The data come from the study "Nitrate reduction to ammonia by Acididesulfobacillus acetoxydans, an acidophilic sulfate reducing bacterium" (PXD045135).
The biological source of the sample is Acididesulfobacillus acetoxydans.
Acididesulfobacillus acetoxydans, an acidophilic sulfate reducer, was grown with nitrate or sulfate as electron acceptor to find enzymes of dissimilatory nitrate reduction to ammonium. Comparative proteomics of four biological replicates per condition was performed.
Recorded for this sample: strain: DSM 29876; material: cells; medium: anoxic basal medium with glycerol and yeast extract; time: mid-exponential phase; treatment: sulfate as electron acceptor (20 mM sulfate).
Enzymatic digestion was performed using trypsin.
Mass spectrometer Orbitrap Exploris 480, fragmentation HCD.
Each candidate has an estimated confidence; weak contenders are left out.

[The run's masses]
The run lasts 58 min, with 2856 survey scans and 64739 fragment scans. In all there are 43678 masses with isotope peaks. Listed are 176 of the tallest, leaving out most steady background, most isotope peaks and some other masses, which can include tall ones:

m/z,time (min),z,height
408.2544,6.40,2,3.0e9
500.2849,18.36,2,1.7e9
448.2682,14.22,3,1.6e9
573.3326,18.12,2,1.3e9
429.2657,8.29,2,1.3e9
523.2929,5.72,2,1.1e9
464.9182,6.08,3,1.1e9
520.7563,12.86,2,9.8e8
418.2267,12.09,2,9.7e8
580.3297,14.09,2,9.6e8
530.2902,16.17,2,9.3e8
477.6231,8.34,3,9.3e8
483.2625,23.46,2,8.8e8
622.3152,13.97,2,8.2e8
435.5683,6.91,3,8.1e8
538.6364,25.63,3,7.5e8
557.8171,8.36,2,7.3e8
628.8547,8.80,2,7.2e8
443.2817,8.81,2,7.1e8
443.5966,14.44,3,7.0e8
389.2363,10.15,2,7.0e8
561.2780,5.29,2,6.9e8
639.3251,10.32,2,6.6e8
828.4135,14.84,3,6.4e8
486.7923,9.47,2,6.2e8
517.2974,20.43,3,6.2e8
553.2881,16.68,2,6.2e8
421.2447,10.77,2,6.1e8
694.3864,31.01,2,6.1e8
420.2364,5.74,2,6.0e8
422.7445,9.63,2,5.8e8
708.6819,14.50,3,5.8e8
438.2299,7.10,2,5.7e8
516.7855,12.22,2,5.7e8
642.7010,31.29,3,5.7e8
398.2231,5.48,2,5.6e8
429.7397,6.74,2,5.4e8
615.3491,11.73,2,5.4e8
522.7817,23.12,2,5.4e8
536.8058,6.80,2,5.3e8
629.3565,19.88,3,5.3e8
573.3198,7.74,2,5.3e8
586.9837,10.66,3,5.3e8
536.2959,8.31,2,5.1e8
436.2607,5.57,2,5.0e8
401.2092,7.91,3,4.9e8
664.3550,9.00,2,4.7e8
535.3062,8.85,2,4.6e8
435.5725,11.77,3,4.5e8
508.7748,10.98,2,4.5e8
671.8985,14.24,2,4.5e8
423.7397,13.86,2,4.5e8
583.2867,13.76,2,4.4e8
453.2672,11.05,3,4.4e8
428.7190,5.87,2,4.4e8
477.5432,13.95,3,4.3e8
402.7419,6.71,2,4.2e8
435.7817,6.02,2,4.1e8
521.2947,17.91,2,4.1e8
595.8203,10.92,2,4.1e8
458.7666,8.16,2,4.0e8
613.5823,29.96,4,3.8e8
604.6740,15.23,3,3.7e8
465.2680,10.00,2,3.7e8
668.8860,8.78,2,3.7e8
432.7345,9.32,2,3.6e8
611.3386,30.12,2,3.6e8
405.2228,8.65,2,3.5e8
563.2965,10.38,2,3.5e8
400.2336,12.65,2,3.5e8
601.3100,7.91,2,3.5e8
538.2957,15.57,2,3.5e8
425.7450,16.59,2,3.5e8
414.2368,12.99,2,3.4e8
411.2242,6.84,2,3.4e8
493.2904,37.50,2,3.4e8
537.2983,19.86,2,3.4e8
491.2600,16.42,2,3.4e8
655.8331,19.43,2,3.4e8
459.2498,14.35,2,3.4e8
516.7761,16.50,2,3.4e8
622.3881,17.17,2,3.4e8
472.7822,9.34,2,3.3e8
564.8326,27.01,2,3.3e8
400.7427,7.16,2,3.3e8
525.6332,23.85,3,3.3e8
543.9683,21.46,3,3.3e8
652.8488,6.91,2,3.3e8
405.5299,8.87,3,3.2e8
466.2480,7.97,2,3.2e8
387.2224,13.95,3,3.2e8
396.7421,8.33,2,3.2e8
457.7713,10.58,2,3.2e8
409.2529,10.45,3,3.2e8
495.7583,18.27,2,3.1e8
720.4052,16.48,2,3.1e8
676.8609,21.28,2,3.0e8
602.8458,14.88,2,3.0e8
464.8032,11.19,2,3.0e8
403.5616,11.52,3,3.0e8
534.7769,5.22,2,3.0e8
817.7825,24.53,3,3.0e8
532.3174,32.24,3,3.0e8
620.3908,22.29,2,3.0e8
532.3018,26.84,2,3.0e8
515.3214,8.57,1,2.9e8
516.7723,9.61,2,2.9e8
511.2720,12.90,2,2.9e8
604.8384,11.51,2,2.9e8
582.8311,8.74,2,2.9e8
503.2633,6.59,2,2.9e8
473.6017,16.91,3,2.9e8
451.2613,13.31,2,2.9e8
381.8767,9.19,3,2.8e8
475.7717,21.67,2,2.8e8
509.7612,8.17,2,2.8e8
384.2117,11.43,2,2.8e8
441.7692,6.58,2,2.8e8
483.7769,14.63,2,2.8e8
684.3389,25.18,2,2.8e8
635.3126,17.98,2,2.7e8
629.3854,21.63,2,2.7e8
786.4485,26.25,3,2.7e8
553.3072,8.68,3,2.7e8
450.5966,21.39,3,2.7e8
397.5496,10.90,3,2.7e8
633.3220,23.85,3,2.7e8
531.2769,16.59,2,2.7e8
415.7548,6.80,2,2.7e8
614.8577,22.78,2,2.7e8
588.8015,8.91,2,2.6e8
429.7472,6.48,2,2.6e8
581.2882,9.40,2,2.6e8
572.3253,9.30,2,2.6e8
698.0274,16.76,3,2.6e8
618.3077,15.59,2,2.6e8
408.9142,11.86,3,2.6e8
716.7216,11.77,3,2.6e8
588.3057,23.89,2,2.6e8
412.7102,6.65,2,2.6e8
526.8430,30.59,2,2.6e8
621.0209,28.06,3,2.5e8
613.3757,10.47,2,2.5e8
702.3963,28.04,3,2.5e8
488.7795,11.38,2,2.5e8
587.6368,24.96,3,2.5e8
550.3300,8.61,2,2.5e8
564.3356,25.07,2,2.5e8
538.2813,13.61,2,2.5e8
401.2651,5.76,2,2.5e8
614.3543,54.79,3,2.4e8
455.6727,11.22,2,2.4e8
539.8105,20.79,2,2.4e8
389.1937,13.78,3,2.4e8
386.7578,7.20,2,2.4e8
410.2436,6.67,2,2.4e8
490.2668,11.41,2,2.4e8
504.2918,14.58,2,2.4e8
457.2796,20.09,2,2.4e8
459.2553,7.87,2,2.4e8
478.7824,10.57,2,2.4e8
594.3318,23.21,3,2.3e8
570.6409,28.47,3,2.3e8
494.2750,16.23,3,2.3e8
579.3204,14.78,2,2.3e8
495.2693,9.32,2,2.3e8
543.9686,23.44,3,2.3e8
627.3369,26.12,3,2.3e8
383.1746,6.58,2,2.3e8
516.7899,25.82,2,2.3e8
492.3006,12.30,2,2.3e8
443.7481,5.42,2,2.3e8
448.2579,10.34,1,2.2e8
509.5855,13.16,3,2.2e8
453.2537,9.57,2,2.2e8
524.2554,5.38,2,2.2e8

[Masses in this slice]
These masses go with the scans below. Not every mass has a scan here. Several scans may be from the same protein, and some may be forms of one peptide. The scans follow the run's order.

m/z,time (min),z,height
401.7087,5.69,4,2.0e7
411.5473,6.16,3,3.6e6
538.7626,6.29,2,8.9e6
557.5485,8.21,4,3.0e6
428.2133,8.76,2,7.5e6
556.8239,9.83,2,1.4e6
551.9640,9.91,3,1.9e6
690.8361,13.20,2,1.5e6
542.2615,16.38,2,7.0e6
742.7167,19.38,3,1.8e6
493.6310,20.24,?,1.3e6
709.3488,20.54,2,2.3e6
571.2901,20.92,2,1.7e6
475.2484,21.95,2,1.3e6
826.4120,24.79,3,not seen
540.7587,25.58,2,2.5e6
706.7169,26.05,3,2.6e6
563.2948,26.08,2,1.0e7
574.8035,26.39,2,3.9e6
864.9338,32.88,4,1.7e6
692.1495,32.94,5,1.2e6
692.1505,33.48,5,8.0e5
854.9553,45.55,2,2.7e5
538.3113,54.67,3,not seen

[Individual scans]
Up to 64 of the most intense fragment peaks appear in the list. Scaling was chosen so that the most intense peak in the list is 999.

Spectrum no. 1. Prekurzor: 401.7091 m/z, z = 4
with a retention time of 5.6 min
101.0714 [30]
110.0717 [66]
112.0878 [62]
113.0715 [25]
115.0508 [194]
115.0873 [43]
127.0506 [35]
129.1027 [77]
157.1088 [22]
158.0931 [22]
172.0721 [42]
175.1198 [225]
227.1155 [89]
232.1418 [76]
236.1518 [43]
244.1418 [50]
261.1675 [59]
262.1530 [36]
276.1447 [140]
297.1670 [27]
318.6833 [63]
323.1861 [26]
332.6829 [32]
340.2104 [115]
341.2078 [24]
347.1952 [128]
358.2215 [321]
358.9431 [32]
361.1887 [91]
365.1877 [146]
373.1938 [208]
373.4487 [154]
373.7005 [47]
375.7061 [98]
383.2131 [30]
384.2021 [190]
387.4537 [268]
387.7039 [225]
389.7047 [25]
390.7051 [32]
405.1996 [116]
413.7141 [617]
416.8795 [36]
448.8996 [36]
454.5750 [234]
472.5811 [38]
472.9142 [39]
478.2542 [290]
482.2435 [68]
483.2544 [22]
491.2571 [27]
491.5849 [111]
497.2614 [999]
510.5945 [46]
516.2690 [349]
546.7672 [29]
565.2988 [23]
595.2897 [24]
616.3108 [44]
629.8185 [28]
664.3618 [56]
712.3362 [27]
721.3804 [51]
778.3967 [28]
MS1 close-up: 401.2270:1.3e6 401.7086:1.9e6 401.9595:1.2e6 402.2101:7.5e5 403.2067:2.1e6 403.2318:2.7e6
Possible sequences: {"GGGALREHPPRDEGR": "near certain"}
From: O-antigen ligase-related protein (DEACI_0241, A0A8S0Y1L6)
Matched peaks: y1 at 175.1198, y2 at 232.1418, y3 at 361.1887, y6++ at 365.1877, y7++ at 413.7141, y7+++ at 276.1447, y8++ at 482.2435, y9++ at 546.7672, y10+++ at 416.8795, y11+++ at 454.5750, y12+++ at 478.2542, y12++++ at 358.9431, y13+++ at 497.2614, y14+++ at 516.2690, y14++++ at 387.4537, b2 at 115.0508, b3 at 172.0721, b8 at 778.3967, b8++ at 389.7047, y1-H2O at 157.1088, y1-NH3 at 158.0931, y6-NH3 at 712.3362, y7-NH3++ at 405.1996, int. PPRDE at 595.2897, Imm-H at 110.0717, Imm-R-NH3 at 112.0878, y14++++ 13C at 387.7039

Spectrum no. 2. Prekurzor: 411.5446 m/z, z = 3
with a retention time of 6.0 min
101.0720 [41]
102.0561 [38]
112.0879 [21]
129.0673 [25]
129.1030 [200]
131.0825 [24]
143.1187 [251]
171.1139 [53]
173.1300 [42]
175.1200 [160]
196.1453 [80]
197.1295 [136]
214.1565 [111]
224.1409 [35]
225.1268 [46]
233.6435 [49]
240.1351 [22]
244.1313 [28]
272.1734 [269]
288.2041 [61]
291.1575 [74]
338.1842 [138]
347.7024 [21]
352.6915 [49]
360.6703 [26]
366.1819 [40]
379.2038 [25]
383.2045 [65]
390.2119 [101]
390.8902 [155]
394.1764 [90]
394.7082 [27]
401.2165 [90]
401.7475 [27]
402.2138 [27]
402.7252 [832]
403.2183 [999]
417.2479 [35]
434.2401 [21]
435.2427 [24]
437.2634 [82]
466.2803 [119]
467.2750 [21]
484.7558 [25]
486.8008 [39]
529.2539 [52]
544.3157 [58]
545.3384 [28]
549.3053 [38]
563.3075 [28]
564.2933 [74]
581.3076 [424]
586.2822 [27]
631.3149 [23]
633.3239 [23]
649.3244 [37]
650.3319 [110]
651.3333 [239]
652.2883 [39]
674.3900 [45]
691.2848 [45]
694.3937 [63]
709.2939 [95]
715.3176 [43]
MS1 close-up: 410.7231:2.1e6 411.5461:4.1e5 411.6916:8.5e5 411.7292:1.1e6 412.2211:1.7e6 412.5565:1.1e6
Possible sequences: {"RWADGEKGASR": "very likely"}
From: Riboflavin biosynthesis protein (DEACI_0963, A0A8S0WQC4)
Matched peaks: y1 at 175.1200, y4 at 390.2119, y7++ at 352.6915, b4 at 529.2539, b5 at 586.2822, b6 at 715.3176, Imm-E at 102.0561, Imm-R-NH3 at 112.0879

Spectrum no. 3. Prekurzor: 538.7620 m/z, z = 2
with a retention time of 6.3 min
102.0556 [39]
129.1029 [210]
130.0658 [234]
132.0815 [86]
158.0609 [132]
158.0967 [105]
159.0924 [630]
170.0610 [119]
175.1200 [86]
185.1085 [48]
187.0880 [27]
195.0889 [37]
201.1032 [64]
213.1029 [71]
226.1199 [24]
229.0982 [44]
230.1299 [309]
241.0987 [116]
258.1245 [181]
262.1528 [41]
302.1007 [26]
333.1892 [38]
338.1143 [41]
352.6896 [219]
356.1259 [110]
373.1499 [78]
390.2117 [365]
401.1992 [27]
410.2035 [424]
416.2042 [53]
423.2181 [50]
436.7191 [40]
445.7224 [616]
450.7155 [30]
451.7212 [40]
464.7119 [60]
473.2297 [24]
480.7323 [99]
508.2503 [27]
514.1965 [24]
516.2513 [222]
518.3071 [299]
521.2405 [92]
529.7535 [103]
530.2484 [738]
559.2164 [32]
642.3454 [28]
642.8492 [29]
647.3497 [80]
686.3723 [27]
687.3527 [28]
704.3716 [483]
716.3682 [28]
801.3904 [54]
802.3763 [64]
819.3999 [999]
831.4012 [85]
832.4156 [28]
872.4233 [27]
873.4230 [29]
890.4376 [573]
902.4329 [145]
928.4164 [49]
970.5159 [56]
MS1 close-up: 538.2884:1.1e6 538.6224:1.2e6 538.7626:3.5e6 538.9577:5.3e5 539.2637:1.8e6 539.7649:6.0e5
Against scan 2, this peptide measures about 156.10 Da lighter. The peaks in common include scan 2's y1, y4 and y7++. Shifted by that mass: that scan's b4 to 373.1499 (b3 here), b6 to 559.2164 (b5 here).
Possible sequences: {"WADGEKGASR": "near certain"}
From: Riboflavin biosynthesis protein (DEACI_0963, A0A8S0WQC4)
Matched peaks: y1 at 175.1200, y2 at 262.1528, y3 at 333.1892, y4 at 390.2117, y5 at 518.3071, y6 at 647.3497, y7 at 704.3716, y7++ at 352.6896, y8 at 819.3999, y8++ at 410.2035, y9 at 890.4376, y9++ at 445.7224, b2 at 258.1245, b3 at 373.1499, b5 at 559.2164, y8-H2O at 801.3904, y8-NH3 at 802.3763, y8-H2O++ at 401.1992, y9-H2O at 872.4233, y9-H2O++ at 436.7191, a2 at 230.1299, parent-H2O++ at 529.7535, parent-NH3++ at 530.2484, int. DGE at 302.1007, Imm-E at 102.0556, Imm-W at 159.0924, y9-H2O 13C at 873.4230

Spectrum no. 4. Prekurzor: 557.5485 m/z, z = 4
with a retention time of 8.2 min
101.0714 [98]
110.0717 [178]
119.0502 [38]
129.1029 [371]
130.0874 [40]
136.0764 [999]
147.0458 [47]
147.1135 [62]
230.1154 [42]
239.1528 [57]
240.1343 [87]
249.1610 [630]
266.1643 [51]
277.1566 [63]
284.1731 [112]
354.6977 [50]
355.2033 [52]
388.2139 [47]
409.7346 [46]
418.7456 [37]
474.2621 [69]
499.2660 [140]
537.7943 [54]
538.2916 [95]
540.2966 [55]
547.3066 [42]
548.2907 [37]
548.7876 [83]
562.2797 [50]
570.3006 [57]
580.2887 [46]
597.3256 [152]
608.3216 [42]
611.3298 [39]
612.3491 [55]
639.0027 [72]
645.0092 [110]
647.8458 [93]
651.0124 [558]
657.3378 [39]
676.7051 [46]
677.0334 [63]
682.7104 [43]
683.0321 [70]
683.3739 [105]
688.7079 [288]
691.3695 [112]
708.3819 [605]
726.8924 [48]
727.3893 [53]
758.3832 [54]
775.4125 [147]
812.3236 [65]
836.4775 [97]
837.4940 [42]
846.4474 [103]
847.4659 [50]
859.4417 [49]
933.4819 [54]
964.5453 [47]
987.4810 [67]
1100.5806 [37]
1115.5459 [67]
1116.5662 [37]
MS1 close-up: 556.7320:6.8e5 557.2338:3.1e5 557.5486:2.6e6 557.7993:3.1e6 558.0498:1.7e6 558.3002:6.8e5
Possible sequences: {"YINRLDASTTQQKPANAAHK": "near certain"}
From: Prepilin-type N-terminal cleavage/methylation domain protein (DEACI_1539, A0A8S0XBT5)
Matched peaks: y1 at 147.1135, y2 at 284.1731, y3 at 355.2033, y5 at 540.2966, y6 at 611.3298, y7 at 708.3819, y7++ at 354.6977, y8 at 836.4775, y8++ at 418.7456, y9 at 964.5453, y11++ at 597.3256, y12++ at 647.8458, y13++ at 691.3695, y14++ at 726.8924, y18+++ at 651.0124, y19+++ at 688.7079, b2 at 277.1566, b4 at 547.3066, b6 at 775.4125, b6++ at 388.2139, b7 at 846.4474, b8 at 933.4819, y1-H2O at 129.1029, y1-NH3 at 130.0874, y2-H2O at 266.1643, y9-NH3++ at 474.2621, y10-NH3++ at 538.2916, b6-NH3 at 758.3832, a2 at 249.1610, int. TQ at 230.1154, int. NRLD at 499.2660, int. PANAAH at 562.2797, Imm-Q at 101.0714, Imm-H at 110.0717, Imm-Y at 136.0764, y14++ 13C at 727.3893

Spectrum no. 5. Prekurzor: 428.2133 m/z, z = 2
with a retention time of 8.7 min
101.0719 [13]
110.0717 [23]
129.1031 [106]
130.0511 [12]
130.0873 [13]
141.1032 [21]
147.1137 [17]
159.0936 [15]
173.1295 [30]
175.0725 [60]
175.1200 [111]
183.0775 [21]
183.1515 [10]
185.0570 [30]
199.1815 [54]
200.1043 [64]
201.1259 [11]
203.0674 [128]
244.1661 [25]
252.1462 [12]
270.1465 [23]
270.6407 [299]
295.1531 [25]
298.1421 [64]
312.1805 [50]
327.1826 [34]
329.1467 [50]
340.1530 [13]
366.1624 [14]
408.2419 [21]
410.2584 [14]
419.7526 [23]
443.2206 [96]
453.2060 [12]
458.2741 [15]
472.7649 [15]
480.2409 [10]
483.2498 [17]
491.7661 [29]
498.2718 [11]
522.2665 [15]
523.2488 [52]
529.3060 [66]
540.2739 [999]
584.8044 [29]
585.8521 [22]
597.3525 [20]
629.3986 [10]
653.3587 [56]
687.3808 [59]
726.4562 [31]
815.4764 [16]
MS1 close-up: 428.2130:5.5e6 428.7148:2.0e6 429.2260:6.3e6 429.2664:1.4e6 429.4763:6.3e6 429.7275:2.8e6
Possible sequences: {"DSLPMHR": "near certain"}
From: 6-hydroxymethylpterin diphosphokinase MptE-like (DEACI_2056, A0A8S0WI92)
Matched peaks: y1 at 175.1200, y2 at 312.1805, y3 at 443.2206, y4 at 540.2739, y4++ at 270.6407, y5 at 653.3587, y5++ at 327.1826, b2 at 203.0674, y2-NH3 at 295.1531, y4-H2O at 522.2665, y4-NH3 at 523.2488, b2-H2O at 185.0570, b3-H2O at 298.1421, a2 at 175.0725, int. SL-CO at 173.1295, int. SL at 201.1259, int. PMH at 366.1624, Imm-H at 110.0717

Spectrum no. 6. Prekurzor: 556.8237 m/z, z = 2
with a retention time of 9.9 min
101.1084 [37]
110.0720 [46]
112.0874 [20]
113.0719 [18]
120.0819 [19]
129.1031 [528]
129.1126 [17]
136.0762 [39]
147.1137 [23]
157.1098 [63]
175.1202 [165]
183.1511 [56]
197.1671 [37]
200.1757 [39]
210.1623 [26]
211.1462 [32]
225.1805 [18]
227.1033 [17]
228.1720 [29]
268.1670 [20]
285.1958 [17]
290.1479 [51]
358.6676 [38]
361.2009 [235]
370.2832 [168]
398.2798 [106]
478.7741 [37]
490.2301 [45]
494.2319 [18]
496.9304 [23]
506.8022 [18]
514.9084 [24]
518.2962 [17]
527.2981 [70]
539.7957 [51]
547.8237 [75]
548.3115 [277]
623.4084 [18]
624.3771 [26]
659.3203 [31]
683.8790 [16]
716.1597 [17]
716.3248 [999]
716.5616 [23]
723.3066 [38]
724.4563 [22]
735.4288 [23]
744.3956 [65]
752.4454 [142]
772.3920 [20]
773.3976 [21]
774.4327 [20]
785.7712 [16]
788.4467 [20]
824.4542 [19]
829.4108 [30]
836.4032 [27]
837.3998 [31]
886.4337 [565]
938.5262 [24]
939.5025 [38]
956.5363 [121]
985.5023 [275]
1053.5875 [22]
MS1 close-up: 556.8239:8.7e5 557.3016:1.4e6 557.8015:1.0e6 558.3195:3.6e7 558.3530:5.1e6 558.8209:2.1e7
Possible sequences: {"RPAGLKEWR": "near certain"}
From: 4Fe-4S ferredoxin iron-sulfur binding domain protein (DEACI_2581, A0A8S0WZM8)
Matched peaks: y1 at 175.1202, y2 at 361.2009, y6 at 788.4467, y8 at 956.5363, y8++ at 478.7741, b6 at 623.4084, b7 at 752.4454, b8 at 938.5262, y1-H2O at 157.1098, y8-NH3 at 939.5025, a1 at 129.1126, a7 at 724.4563, parent-H2O++ at 547.8237, parent-NH3++ at 548.3115, Imm-K at 101.1084, Imm-R-NH3 at 112.0874
Probable co-eluting peptide: KVGIPEAEDR, 2+, precursor 557.30. Ions: b2 at 228.1720, b3 at 285.1958, y2 at 290.1479, b4 at 398.2798, y4 at 490.2301, b6 at 624.3771, y6 at 716.3248, b8 at 824.4542, y7 at 829.4108, y8 at 886.4337, y9 at 985.5023

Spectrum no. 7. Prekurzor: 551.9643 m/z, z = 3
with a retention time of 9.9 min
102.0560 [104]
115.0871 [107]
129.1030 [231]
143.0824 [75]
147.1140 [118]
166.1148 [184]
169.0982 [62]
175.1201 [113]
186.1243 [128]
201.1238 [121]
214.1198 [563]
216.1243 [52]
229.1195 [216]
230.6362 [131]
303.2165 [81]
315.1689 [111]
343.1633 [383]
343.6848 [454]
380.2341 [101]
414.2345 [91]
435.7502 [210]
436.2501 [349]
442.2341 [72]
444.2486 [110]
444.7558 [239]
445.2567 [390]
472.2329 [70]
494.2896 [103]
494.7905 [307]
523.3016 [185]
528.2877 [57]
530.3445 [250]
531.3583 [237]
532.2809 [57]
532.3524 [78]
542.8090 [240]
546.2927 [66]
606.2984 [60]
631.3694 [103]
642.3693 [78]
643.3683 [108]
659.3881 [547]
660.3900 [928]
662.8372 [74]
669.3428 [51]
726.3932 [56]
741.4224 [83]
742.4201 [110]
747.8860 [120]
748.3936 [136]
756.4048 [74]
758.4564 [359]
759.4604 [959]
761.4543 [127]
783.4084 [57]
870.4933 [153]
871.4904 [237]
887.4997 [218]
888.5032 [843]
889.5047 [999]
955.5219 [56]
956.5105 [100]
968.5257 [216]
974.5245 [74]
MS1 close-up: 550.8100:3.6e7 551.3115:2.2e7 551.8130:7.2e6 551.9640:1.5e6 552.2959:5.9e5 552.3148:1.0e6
Possible sequences: {"AAGLIREAGEPEERR": "very likely"}
From: 6-hydroxymethylpterin diphosphokinase MptE-like (DEACI_2056, A0A8S0WI92)
Matched peaks: y1 at 175.1201, y2++ at 166.1148, y3++ at 230.6362, y5++ at 343.6848, y8++ at 472.2329, y13++ at 756.4048, y14+++ at 528.2877, b2 at 143.0824, b10 at 968.5257, y10-NH3++ at 606.2984, y11-NH3++ at 662.8372, y13-NH3++ at 747.8860, y14-NH3++ at 783.4084, a2 at 115.0871, parent-NH3+++ at 546.2927, Imm-E at 102.0560, y13-NH3++ 13C at 748.3936
Probable co-eluting peptide: GGVEVENLRK, 2+, precursor 550.81. Ions: y1 at 147.1140, b3 at 214.1198, y2 at 303.2165, b4 at 343.1633, b5 at 442.2341, y4 at 530.3445, y5 at 659.3881, y6 at 758.4564, y7 at 887.4997

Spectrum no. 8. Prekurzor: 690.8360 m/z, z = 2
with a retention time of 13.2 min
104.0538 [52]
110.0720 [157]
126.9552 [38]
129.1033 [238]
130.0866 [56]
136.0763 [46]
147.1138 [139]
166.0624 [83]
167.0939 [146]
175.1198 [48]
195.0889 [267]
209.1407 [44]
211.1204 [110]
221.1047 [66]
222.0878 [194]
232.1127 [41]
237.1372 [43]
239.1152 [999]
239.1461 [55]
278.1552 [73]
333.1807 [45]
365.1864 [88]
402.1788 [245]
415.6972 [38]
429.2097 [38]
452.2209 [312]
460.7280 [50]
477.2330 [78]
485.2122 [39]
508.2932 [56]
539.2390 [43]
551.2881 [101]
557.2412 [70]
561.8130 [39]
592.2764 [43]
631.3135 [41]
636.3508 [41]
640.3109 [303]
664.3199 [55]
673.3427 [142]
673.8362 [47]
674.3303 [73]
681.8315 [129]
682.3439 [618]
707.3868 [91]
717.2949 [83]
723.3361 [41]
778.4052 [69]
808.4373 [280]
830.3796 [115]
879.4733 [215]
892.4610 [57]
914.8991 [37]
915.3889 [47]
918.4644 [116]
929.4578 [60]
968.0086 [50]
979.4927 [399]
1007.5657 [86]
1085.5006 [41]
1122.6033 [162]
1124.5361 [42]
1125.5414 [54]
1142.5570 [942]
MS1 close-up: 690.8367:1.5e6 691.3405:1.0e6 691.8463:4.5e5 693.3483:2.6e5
Possible sequences: {"THYSNNLVSSMK": "near certain"}
From: AMP-dependent synthetase/ligase (DEACI_1867, A0A8S0WNC1)
Matched peaks: y1 at 147.1138, y2 at 278.1552, y3 at 365.1864, y4 at 452.2209, y5 at 551.2881, y8 at 892.4610, y9 at 979.4927, y10 at 1142.5570, y11++ at 640.3109, b2 at 239.1152, b3 at 402.1788, b6 at 717.2949, b7 at 830.3796, b7++ at 415.6972, b8 at 929.4578, y1-H2O at 129.1033, y1-NH3 at 130.0866, y10-H2O at 1124.5361, y10-NH3 at 1125.5414, y11-H2O++ at 631.3135, b2-H2O at 221.1047, b10-H2O at 1085.5006, a2 at 211.1204, parent-H2O++ at 681.8315, int. SNNL at 429.2097, Imm-M at 104.0538, Imm-H at 110.0720, Imm-Y at 136.0763
Probable co-eluting peptide: QMDKATAQGYLR, 2+, precursor 691.35. Ions: y1 at 175.1198, y4 at 508.2932, y5 at 636.3508, y6 at 707.3868, y7 at 808.4373, y8 at 879.4733, y9 at 1007.5657, y10 at 1122.6033

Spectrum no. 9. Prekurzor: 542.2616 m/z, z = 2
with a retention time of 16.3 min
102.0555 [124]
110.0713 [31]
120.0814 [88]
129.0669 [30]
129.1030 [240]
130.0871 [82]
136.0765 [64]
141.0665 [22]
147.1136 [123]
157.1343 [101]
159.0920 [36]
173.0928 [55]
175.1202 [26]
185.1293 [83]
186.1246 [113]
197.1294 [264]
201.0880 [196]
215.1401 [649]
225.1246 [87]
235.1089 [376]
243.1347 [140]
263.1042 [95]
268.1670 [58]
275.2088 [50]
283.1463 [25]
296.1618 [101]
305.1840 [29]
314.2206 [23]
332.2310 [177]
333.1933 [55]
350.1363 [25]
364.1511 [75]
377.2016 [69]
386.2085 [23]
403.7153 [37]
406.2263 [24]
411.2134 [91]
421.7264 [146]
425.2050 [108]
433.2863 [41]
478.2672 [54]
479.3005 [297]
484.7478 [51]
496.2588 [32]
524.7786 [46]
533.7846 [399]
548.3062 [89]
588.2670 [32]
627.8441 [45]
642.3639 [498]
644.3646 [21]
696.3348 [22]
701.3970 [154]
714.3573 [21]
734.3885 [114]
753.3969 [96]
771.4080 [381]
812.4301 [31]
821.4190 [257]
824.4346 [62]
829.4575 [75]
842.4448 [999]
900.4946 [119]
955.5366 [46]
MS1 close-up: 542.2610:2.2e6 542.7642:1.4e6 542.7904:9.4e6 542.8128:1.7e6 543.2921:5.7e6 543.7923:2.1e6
Possible sequences: {"DFSWDKSAK": "near certain"}
From: Glycogen synthase (glgA, A0A8S0X0U8)
Matched peaks: y1 at 147.1136, y3 at 305.1840, y5 at 548.3062, y6 at 734.3885, y7 at 821.4190, y7++ at 411.2134, y8++ at 484.7478, b2 at 263.1042, b3 at 350.1363, y1-H2O at 129.1030, y1-NH3 at 130.0871, a2 at 235.1089, Imm-F at 120.0814, Imm-W at 159.0920
Probable co-eluting peptide: ELAEYFGKK, 2+, precursor 542.79. Ions: b2 at 243.1347, y2 at 275.2088, y3 at 332.2310, y4 at 479.3005, y5 at 642.3639, y6 at 771.4080, y7 at 842.4448

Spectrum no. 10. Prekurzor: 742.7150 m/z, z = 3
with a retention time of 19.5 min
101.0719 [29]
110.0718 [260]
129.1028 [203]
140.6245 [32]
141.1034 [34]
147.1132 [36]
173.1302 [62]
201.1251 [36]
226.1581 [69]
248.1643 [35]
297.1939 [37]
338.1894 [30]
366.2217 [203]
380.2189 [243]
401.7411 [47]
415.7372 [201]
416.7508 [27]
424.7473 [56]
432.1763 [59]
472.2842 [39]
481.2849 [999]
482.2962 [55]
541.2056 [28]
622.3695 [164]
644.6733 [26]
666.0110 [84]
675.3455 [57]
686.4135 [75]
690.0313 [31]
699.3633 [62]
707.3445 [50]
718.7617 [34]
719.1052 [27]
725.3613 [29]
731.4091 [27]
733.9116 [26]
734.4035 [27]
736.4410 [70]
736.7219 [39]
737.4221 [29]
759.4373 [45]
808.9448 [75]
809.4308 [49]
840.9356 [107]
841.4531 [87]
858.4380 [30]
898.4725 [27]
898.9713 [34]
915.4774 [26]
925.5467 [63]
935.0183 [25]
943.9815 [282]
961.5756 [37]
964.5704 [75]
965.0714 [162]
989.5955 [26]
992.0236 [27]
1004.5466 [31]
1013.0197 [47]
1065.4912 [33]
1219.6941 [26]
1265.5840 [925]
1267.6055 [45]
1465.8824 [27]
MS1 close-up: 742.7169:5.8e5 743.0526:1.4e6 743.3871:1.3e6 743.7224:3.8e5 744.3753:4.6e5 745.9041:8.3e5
Possible sequences: {"SLQTSQREYGDPRTPLGHAL": "very likely"}
From: 6-hydroxymethylpterin diphosphokinase MptE-like (DEACI_2056, A0A8S0WI92)
Matched peaks: y9 at 961.5756, y9++ at 481.2849, y16++ at 898.9713, b2 at 201.1251, b11 at 1265.5840, b16++ at 915.4774, b17++ at 943.9815, y9-H2O++ at 472.2842, a2 at 173.1302, parent-H2O+++ at 736.7219, int. PRTPLG at 622.3695, Imm-Q at 101.0719, Imm-H at 110.0718

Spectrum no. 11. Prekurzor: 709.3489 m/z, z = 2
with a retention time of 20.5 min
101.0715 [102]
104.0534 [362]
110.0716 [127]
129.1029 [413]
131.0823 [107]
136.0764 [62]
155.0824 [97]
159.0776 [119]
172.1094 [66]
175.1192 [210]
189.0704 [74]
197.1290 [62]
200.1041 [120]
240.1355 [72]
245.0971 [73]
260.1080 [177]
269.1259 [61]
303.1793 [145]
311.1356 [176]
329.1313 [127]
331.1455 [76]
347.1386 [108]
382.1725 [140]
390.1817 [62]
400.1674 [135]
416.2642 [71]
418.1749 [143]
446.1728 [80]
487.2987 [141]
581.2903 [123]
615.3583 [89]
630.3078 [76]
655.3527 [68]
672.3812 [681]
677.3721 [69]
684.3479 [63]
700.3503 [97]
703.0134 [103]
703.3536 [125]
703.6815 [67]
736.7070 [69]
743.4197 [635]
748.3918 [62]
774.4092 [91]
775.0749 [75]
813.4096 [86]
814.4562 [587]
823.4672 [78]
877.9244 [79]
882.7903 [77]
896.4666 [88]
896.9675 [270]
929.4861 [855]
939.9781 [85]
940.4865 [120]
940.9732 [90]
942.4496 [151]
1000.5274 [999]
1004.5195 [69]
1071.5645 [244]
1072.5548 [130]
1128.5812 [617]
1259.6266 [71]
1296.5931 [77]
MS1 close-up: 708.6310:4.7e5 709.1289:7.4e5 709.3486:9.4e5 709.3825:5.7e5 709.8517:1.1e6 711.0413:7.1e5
Possible sequences: {"SAMGAADAAGQALGAR": "near certain"}
From: O-antigen ligase-related protein (DEACI_0241, A0A8S0Y1L6)
Matched peaks: y1 at 175.1192, y3 at 303.1793, y4 at 416.2642, y5 at 487.2987, y6 at 615.3583, y7 at 672.3812, y8 at 743.4197, y9 at 814.4562, y10 at 929.4861, y11 at 1000.5274, y12 at 1071.5645, y13 at 1128.5812, y14 at 1259.6266, y14++ at 630.3078, b2 at 159.0776, b4 at 347.1386, b5 at 418.1749, y7-NH3 at 655.3527, b4-H2O at 329.1313, b5-H2O at 400.1674, a2 at 131.0823, a5 at 390.1817, parent-H2O++ at 700.3503, int. QA-CO at 172.1094, int. MG at 189.0704, int. QA at 200.1041, int. AMG at 260.1080, int. AMGA at 331.1455, Imm-Q at 101.0715, Imm-M at 104.0534

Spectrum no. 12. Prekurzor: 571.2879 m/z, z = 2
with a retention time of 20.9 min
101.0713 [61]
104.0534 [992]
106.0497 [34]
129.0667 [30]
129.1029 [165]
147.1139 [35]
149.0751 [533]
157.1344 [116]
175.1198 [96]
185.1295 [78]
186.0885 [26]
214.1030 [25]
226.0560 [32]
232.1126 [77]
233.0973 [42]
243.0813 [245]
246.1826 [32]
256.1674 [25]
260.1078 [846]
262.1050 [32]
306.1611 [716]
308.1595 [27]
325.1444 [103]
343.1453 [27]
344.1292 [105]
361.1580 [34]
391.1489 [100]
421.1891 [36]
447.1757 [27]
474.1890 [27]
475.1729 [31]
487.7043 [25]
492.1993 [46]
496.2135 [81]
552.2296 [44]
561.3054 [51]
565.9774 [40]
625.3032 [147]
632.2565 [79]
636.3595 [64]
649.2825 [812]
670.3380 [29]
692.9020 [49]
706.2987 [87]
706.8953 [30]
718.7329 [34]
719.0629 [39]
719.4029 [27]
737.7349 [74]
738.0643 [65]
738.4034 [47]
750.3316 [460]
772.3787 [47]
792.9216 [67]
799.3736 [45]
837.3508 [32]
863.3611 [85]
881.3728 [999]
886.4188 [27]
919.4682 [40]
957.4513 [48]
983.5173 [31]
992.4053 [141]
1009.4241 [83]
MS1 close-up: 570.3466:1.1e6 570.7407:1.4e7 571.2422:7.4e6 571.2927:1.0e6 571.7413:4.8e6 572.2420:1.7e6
Possible sequences: {"ALANFPAYM(ox)K": "very likely"}
From: Alkylhydroperoxidase AhpD core domain protein (DEACI_1456, A0A8S0Y323)
Matched peaks: y1 at 147.1139, y5 at 625.3032, y6 at 772.3787, y7 at 886.4188, y8 at 957.4513, b2 at 185.1295, b3 at 256.1674, y1-H2O at 129.1029, y5-CH4SO at 561.3054, a2 at 157.1344, Imm-M at 104.0534
Probable co-eluting peptide: MQMTPMDMR, 2+, precursor 570.74. Ions: y1 at 175.1198, b2 at 260.1078, y2 at 306.1611, b3 at 391.1489, y3 at 421.1891, b4 at 492.1993, y4 at 552.2296, y5 at 649.2825, y6 at 750.3316, y7 at 881.3728

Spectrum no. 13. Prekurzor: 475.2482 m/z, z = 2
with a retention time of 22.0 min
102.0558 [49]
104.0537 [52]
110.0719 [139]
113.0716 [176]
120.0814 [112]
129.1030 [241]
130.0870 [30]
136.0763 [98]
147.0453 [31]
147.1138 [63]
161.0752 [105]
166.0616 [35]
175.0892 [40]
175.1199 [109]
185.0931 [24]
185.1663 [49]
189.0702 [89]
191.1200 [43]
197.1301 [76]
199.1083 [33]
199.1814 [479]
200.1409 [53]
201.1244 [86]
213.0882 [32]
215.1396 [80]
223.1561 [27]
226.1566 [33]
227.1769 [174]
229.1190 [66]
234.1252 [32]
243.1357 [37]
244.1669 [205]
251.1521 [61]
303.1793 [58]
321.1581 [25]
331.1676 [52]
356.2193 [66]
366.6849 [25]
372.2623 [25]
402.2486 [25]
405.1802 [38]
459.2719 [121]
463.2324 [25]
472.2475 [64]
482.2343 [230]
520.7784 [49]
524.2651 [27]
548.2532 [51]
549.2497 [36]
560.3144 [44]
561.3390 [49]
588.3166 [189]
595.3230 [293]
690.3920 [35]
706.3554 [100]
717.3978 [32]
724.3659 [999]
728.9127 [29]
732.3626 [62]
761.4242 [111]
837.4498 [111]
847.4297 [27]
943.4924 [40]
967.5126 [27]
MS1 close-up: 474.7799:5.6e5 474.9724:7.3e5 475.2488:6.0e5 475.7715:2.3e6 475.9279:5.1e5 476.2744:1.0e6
Possible sequences: {"GMAEGFIPK": "very likely"}
From: Prepilin-type N-terminal cleavage/methylation domain protein (DEACI_1539, A0A8S0XBT5)
Matched peaks: y1 at 147.1138, y2 at 244.1669, y5 at 561.3390, y6 at 690.3920, y7 at 761.4242, b2 at 189.0702, y1-H2O at 129.1030, y1-NH3 at 130.0870, y2-H2O at 226.1566, a2 at 161.0752, Imm-E at 102.0558, Imm-M at 104.0537, Imm-F at 120.0814
Probable co-eluting peptide: LIEIGSYR, 2+, precursor 475.77. Ions: y1 at 175.1199, b2 at 227.1769, b3 at 356.2193, y5 at 595.3230, y6 at 724.3659, y7 at 837.4498

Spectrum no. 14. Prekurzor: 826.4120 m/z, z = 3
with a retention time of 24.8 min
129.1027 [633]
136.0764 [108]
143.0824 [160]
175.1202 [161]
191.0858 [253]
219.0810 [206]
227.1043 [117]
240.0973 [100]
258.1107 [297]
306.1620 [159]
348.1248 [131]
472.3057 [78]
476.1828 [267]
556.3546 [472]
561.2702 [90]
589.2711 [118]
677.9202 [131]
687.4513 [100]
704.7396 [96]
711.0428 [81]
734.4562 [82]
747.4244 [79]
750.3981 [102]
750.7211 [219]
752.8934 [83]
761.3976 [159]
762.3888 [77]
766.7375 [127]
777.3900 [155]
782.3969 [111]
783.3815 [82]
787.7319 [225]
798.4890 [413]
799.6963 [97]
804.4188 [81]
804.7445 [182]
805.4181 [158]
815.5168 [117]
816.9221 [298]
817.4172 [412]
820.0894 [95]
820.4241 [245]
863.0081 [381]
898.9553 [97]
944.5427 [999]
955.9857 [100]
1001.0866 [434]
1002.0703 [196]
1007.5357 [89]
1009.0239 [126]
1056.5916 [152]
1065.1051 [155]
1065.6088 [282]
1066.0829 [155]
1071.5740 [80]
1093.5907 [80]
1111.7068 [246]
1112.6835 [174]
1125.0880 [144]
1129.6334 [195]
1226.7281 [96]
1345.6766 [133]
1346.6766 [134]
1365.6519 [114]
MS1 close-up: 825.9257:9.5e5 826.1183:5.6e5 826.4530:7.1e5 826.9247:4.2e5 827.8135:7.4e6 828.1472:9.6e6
Possible sequences: unknown

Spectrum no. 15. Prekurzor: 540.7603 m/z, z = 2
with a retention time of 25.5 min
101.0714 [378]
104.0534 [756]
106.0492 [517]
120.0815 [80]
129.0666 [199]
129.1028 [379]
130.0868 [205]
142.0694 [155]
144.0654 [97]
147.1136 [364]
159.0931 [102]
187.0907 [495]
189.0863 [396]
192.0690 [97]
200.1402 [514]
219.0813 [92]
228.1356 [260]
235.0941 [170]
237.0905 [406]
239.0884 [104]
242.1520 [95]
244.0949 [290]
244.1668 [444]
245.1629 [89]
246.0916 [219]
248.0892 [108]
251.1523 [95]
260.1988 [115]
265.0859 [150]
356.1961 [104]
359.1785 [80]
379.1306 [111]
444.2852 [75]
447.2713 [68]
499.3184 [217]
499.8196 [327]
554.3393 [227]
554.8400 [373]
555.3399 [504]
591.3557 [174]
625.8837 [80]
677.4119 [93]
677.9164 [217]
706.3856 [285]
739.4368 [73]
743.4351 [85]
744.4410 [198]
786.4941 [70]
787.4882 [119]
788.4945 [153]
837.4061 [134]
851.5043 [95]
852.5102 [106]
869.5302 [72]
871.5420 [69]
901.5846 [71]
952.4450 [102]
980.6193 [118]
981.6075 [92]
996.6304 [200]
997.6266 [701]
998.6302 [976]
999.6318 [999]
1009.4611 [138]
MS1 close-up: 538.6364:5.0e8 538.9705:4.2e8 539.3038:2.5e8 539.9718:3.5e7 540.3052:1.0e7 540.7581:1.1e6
Possible sequences: {"AGDMDFSLPK": "near certain"}
From: AMP-dependent synthetase/ligase (DEACI_1867, A0A8S0WNC1)
Matched peaks: y1 at 147.1136, y2 at 244.1668, y4 at 444.2852, y5 at 591.3557, y6 at 706.3856, y7 at 837.4061, y8 at 952.4450, y9 at 1009.4611, b2 at 129.0666, b3 at 244.0949, y1-H2O at 129.1028, y1-NH3 at 130.0868, a2 at 101.0714, Imm-M at 104.0534, Imm-F at 120.0815

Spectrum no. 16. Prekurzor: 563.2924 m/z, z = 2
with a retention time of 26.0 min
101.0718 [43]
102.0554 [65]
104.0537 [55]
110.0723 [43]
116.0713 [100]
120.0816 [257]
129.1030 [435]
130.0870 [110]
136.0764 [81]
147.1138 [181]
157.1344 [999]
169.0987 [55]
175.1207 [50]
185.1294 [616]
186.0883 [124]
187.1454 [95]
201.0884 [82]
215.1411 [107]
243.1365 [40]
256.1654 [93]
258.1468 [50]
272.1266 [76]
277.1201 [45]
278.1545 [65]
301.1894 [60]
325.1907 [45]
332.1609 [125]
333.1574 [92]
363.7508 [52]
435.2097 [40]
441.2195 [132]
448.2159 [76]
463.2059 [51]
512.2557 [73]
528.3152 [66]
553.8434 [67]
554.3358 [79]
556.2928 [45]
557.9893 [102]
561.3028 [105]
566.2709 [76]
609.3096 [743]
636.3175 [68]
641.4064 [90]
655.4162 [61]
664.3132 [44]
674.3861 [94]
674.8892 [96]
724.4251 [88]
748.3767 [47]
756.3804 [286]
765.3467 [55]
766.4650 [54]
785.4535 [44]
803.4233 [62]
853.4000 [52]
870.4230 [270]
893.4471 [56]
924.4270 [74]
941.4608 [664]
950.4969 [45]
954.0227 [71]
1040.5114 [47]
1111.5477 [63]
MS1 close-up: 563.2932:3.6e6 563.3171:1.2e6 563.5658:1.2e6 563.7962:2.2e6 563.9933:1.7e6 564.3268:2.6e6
Compared with scan 12, the neutral mass is about 15.99 Da lighter. Recurring here: that scan's b2, b3 and y1. Moved by the same mass: that scan's y5 to 609.3096, y6 to 756.3804, y7 to 870.4230, y8 to 941.4608.
Possible sequences: {"ALANFPAYMK": "near certain"}
From: Alkylhydroperoxidase AhpD core domain protein (DEACI_1456, A0A8S0Y323)
Matched peaks: y1 at 147.1138, y2 at 278.1545, y3 at 441.2195, y4 at 512.2557, y5 at 609.3096, y6 at 756.3804, y7 at 870.4230, y8 at 941.4608, b2 at 185.1294, b3 at 256.1654, y1-H2O at 129.1030, y1-NH3 at 130.0870, y7-NH3 at 853.4000, y8-NH3 at 924.4270, a2 at 157.1344, int. PA at 169.0987, int. AN at 186.0883, int. PAY at 332.1609, int. ANF at 333.1574, int. PAYM at 463.2059, Imm-M at 104.0537, Imm-F at 120.0816, Imm-Y at 136.0764
Probable co-eluting peptide: SSFELLSEGR, 2+, precursor 562.79. Ions: y1 at 175.1207, y4 at 448.2159, y5 at 561.3028, y6 at 674.3861, y8 at 950.4969

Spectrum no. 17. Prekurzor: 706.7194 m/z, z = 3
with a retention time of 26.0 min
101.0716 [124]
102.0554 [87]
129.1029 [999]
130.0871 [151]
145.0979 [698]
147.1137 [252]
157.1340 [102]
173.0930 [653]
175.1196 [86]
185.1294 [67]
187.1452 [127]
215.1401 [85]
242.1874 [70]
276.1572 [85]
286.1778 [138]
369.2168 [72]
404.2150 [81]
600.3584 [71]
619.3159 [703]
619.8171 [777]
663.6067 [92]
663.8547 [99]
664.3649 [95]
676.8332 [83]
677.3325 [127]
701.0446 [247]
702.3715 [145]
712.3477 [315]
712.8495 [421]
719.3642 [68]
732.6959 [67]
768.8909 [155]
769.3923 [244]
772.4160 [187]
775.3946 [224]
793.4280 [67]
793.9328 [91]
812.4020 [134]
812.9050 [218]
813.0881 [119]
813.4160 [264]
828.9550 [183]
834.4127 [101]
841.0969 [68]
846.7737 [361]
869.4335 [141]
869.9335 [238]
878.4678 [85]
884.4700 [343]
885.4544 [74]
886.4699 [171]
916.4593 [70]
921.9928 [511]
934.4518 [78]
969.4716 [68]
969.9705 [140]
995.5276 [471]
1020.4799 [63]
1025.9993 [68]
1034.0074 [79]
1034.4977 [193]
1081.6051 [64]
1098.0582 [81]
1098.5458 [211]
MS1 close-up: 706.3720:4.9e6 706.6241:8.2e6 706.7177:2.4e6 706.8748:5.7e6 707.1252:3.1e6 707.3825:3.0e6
Possible sequences: {"KFADISELKEQLAQDARR": "very likely"}
From: Riboflavin biosynthesis protein (DEACI_0963, A0A8S0WQC4)
Matched peaks: y1 at 175.1196, y13++ at 772.4160, y14++ at 828.9550, y15++ at 886.4699, y16++ at 921.9928, y17++ at 995.5276, b16-H2O++ at 885.4544, parent-NH3+++ at 701.0446, Imm-Q at 101.0716, Imm-E at 102.0554

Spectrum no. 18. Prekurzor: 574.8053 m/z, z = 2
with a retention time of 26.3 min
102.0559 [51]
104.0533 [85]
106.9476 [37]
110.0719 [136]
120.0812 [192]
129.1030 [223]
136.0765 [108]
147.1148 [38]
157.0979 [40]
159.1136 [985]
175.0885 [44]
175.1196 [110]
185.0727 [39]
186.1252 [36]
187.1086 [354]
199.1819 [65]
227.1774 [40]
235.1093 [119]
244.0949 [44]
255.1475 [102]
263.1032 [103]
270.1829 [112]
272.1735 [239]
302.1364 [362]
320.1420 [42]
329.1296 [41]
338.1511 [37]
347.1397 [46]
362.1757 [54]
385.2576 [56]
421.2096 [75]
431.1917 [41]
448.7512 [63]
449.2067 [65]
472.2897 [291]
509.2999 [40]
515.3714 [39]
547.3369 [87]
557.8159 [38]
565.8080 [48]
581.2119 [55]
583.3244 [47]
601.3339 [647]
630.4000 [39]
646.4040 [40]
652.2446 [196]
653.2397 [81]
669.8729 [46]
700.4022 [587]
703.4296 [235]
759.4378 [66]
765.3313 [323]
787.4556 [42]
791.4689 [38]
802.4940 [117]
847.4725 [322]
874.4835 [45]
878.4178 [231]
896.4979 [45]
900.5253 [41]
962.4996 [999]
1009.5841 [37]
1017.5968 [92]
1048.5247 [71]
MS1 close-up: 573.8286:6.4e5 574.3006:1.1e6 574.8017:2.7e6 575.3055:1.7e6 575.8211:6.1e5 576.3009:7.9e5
Possible sequences: {"SVDFVESIPR": "near certain"}
From: AMP-dependent synthetase/ligase (DEACI_1867, A0A8S0WNC1)
Matched peaks: y1 at 175.1196, y2 at 272.1735, y3 at 385.2576, y4 at 472.2897, y5 at 601.3339, y6 at 700.4022, y7 at 847.4725, y8 at 962.4996, b2 at 187.1086, b3 at 302.1364, b4 at 449.2067, y2-NH3 at 255.1475, y5-H2O at 583.3244, b4-H2O at 431.1917, a2 at 159.1136, a4 at 421.2096, int. DF-CO at 235.1093, int. DF at 263.1032, int. VDF at 362.1757, Imm-E at 102.0559, Imm-F at 120.0812

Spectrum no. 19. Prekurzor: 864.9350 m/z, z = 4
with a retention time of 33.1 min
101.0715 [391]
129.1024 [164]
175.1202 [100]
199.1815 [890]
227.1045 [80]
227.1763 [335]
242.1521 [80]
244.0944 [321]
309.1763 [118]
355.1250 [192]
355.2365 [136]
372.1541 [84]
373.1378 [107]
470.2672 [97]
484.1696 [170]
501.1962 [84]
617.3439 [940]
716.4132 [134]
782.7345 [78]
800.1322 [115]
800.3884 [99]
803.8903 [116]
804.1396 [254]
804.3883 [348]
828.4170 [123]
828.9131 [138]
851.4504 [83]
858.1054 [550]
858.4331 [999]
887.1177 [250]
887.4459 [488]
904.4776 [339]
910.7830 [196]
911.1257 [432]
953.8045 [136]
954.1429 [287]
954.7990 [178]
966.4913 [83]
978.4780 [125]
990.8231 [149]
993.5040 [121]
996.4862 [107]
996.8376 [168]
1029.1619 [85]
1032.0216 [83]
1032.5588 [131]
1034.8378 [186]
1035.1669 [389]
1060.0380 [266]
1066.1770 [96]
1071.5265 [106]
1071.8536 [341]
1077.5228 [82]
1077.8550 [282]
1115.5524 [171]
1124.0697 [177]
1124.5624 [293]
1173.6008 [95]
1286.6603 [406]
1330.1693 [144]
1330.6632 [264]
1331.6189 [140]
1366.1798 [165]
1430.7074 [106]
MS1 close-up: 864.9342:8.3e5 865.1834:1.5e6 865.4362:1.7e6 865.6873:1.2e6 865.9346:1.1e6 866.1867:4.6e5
Possible sequences: {"LIQDQEASPEVQGMFKHLEEDKGMVPPTFR": "near certain"}
From: Alkylhydroperoxidase AhpD core domain protein (DEACI_1456, A0A8S0Y323)
Matched peaks: y1 at 175.1202, y5 at 617.3439, y5++ at 309.1763, y6 at 716.4132, y8 at 904.4776, y9 at 1032.5588, y14++ at 828.4170, y18++ at 1060.0380, y19++ at 1124.0697, y20++ at 1173.6008, y20+++ at 782.7345, y22++ at 1286.6603, y22+++ at 858.1054, y23++ at 1330.1693, y23+++ at 887.1177, y24+++ at 910.7830, y25+++ at 953.8045, y26+++ at 996.4862, y27+++ at 1034.8378, y28+++ at 1077.5228, b2 at 227.1763, b3 at 355.2365, b4 at 470.2672, y8-NH3 at 887.4459, y19-NH3++ at 1115.5524, a2 at 199.1815, int. PE at 227.1045, int. IQ at 242.1521, int. QD at 244.0944, int. DQE-H2O at 355.1250, int. QDQ at 372.1541, int. DQE at 373.1378, int. QDQE at 501.1962, Imm-Q at 101.0715, y14++ 13C at 828.9131, y22+++ 13C at 858.4331, y24+++ 13C at 911.1257, y25+++ 13C at 954.1429, y27+++ 13C at 1035.1669, y28+++ 13C at 1077.8550, y19++ 13C at 1124.5624, y23++ 13C at 1330.6632

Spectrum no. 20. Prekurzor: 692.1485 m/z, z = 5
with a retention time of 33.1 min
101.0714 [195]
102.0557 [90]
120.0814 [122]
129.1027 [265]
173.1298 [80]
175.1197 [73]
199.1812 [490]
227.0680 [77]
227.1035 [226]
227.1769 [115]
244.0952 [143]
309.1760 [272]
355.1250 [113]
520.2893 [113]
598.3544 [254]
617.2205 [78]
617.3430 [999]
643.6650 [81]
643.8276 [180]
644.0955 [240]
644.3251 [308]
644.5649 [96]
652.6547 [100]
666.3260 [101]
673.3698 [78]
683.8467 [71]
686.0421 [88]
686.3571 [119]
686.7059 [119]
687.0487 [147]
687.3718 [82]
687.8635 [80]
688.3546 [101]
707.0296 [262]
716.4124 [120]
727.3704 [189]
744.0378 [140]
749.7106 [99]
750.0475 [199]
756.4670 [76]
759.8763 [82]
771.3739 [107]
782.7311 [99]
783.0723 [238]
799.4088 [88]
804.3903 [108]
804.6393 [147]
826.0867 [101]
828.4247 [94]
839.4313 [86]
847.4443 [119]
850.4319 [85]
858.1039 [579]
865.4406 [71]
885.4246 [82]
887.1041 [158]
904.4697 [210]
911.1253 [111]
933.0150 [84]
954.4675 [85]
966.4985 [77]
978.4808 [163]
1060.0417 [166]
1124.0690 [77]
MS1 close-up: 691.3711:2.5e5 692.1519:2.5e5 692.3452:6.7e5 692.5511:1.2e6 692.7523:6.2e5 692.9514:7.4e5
The same neutral mass as scan 19, at another charge and at about the same time. The peaks in common include that scan's y6, y8, y14++, y18++, y19++, y20+++, y22+++ and y23+++.
Possible sequences: {"LIQDQEASPEVQGMFKHLEEDKGMVPPTFR": "near certain"}
From: Alkylhydroperoxidase AhpD core domain protein (DEACI_1456, A0A8S0Y323)
Matched peaks: y1 at 175.1197, y4 at 520.2893, y5 at 617.3430, y5++ at 309.1760, y6 at 716.4124, y7 at 847.4443, y8 at 904.4697, y13++ at 759.8763, y14++ at 828.4247, y16+++ at 644.3251, y18++ at 1060.0417, y18+++ at 707.0296, y19++ at 1124.0690, y19+++ at 749.7106, y20+++ at 782.7311, y22+++ at 858.1039, y23+++ at 887.1041, b2 at 227.1769, b6 at 727.3704, b8 at 885.4246, a2 at 199.1812, int. PE at 227.1035, int. QD at 244.0952, Imm-Q at 101.0714, Imm-E at 102.0557, Imm-F at 120.0814, y19+++ 13C at 750.0475, y20+++ 13C at 783.0723

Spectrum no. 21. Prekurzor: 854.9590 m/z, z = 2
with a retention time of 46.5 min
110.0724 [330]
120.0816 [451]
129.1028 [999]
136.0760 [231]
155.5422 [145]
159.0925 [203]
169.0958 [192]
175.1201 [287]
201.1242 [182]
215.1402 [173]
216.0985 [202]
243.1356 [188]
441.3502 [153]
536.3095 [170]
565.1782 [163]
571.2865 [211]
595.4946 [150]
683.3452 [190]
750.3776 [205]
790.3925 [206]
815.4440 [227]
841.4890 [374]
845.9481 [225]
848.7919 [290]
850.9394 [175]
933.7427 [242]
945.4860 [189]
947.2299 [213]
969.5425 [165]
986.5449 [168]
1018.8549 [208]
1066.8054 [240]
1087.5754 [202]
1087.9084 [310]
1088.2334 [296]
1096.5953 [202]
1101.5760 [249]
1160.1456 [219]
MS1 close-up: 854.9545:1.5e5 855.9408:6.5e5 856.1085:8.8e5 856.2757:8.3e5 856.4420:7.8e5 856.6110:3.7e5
Possible sequences: no confident match

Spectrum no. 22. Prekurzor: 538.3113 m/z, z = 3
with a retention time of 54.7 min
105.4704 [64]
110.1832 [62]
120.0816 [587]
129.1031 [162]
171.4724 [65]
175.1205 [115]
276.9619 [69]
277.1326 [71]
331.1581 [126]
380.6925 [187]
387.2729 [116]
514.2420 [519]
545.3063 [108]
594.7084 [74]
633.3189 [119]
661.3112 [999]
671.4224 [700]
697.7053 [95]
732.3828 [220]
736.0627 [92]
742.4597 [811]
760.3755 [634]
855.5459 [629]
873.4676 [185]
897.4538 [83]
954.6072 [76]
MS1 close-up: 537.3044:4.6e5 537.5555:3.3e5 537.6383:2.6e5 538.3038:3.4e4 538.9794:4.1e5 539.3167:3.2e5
Possible sequences: unknown
Part of the spectrum fits: RGDGQFVLAGNIIVR, 3+, precursor 538.98. Ions: y1 at 175.1205, y3 at 387.2729, y6 at 671.4224, y7 at 742.4597, b7 at 760.3755, y8 at 855.5459, y9 at 954.6072

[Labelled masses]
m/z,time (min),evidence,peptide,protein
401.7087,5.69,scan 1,GGGALREHPPRDEGR,O-antigen ligase-related protein (A0A8S0Y1L6)
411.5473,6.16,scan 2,RWADGEKGASR,Riboflavin biosynthesis protein (A0A8S0WQC4)
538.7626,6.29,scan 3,WADGEKGASR,Riboflavin biosynthesis protein (A0A8S0WQC4)
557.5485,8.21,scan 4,YINRLDASTTQQKPANAAHK,Prepilin-type N-terminal cleavage/methylation domain protein (A0A8S0XBT5)
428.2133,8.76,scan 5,DSLPMHR,6-hydroxymethylpterin diphosphokinase MptE-like (A0A8S0WI92)
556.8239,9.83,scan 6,RPAGLKEWR,4Fe-4S ferredoxin iron-sulfur binding domain protein (A0A8S0WZM8)
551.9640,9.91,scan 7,AAGLIREAGEPEERR,6-hydroxymethylpterin diphosphokinase MptE-like (A0A8S0WI92)
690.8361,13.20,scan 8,THYSNNLVSSMK,AMP-dependent synthetase/ligase (A0A8S0WNC1)
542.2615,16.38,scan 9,DFSWDKSAK,glgA
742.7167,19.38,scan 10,SLQTSQREYGDPRTPLGHAL,6-hydroxymethylpterin diphosphokinase MptE-like (A0A8S0WI92)
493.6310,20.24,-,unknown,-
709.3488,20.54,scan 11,SAMGAADAAGQALGAR,O-antigen ligase-related protein (A0A8S0Y1L6)
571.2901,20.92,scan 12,ALANFPAYM(ox)K,Alkylhydroperoxidase AhpD core domain protein (A0A8S0Y323)
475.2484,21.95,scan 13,GMAEGFIPK,Prepilin-type N-terminal cleavage/methylation domain protein (A0A8S0XBT5)
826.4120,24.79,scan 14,unknown,-
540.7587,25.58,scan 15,AGDMDFSLPK,AMP-dependent synthetase/ligase (A0A8S0WNC1)
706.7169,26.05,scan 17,KFADISELKEQLAQDARR,Riboflavin biosynthesis protein (A0A8S0WQC4)
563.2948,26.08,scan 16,ALANFPAYMK,Alkylhydroperoxidase AhpD core domain protein (A0A8S0Y323)
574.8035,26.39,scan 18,SVDFVESIPR,AMP-dependent synthetase/ligase (A0A8S0WNC1)
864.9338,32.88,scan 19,LIQDQEASPEVQGMFKHLEEDKGMVPPTFR,Alkylhydroperoxidase AhpD core domain protein (A0A8S0Y323)
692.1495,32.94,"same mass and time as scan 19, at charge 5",LIQDQEASPEVQGMFKHLEEDKGMVPPTFR,Alkylhydroperoxidase AhpD core domain protein (A0A8S0Y323)
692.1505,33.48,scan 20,LIQDQEASPEVQGMFKHLEEDKGMVPPTFR,Alkylhydroperoxidase AhpD core domain protein (A0A8S0Y323)
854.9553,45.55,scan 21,unknown,-
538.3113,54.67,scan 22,unknown,-

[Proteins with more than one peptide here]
- Scans 1 and 11: 2 peptides of O-antigen ligase-related protein (DEACI_0241, A0A8S0Y1L6). These scans cover residues 480-494 and 565-580 of its 820 residues.
- Scans 2, 3 and 17: 3 peptides of Riboflavin biosynthesis protein (DEACI_0963, A0A8S0WQC4). These scans cover residues 281-298 and 301-311 of its 311 residues.
- Scans 4 and 13: 2 peptides of Prepilin-type N-terminal cleavage/methylation domain protein (DEACI_1539, A0A8S0XBT5). These scans cover residues 100-128 of its 177 residues.
- Scans 5, 7 and 10: 3 peptides of 6-hydroxymethylpterin diphosphokinase MptE-like (DEACI_2056, A0A8S0WI92). These scans cover residues 18-32, 610-616 and 637-656 of its 656 residues.
- Scans 8, 15 and 18: 3 peptides of AMP-dependent synthetase/ligase (DEACI_1867, A0A8S0WNC1). These scans cover residues 2-23 and 496-505 of its 529 residues.
- Scans 12, 16, 19 and 20: 2 peptides of Alkylhydroperoxidase AhpD core domain protein (DEACI_1456, A0A8S0Y323). These scans cover residues 6-45 of its 125 residues.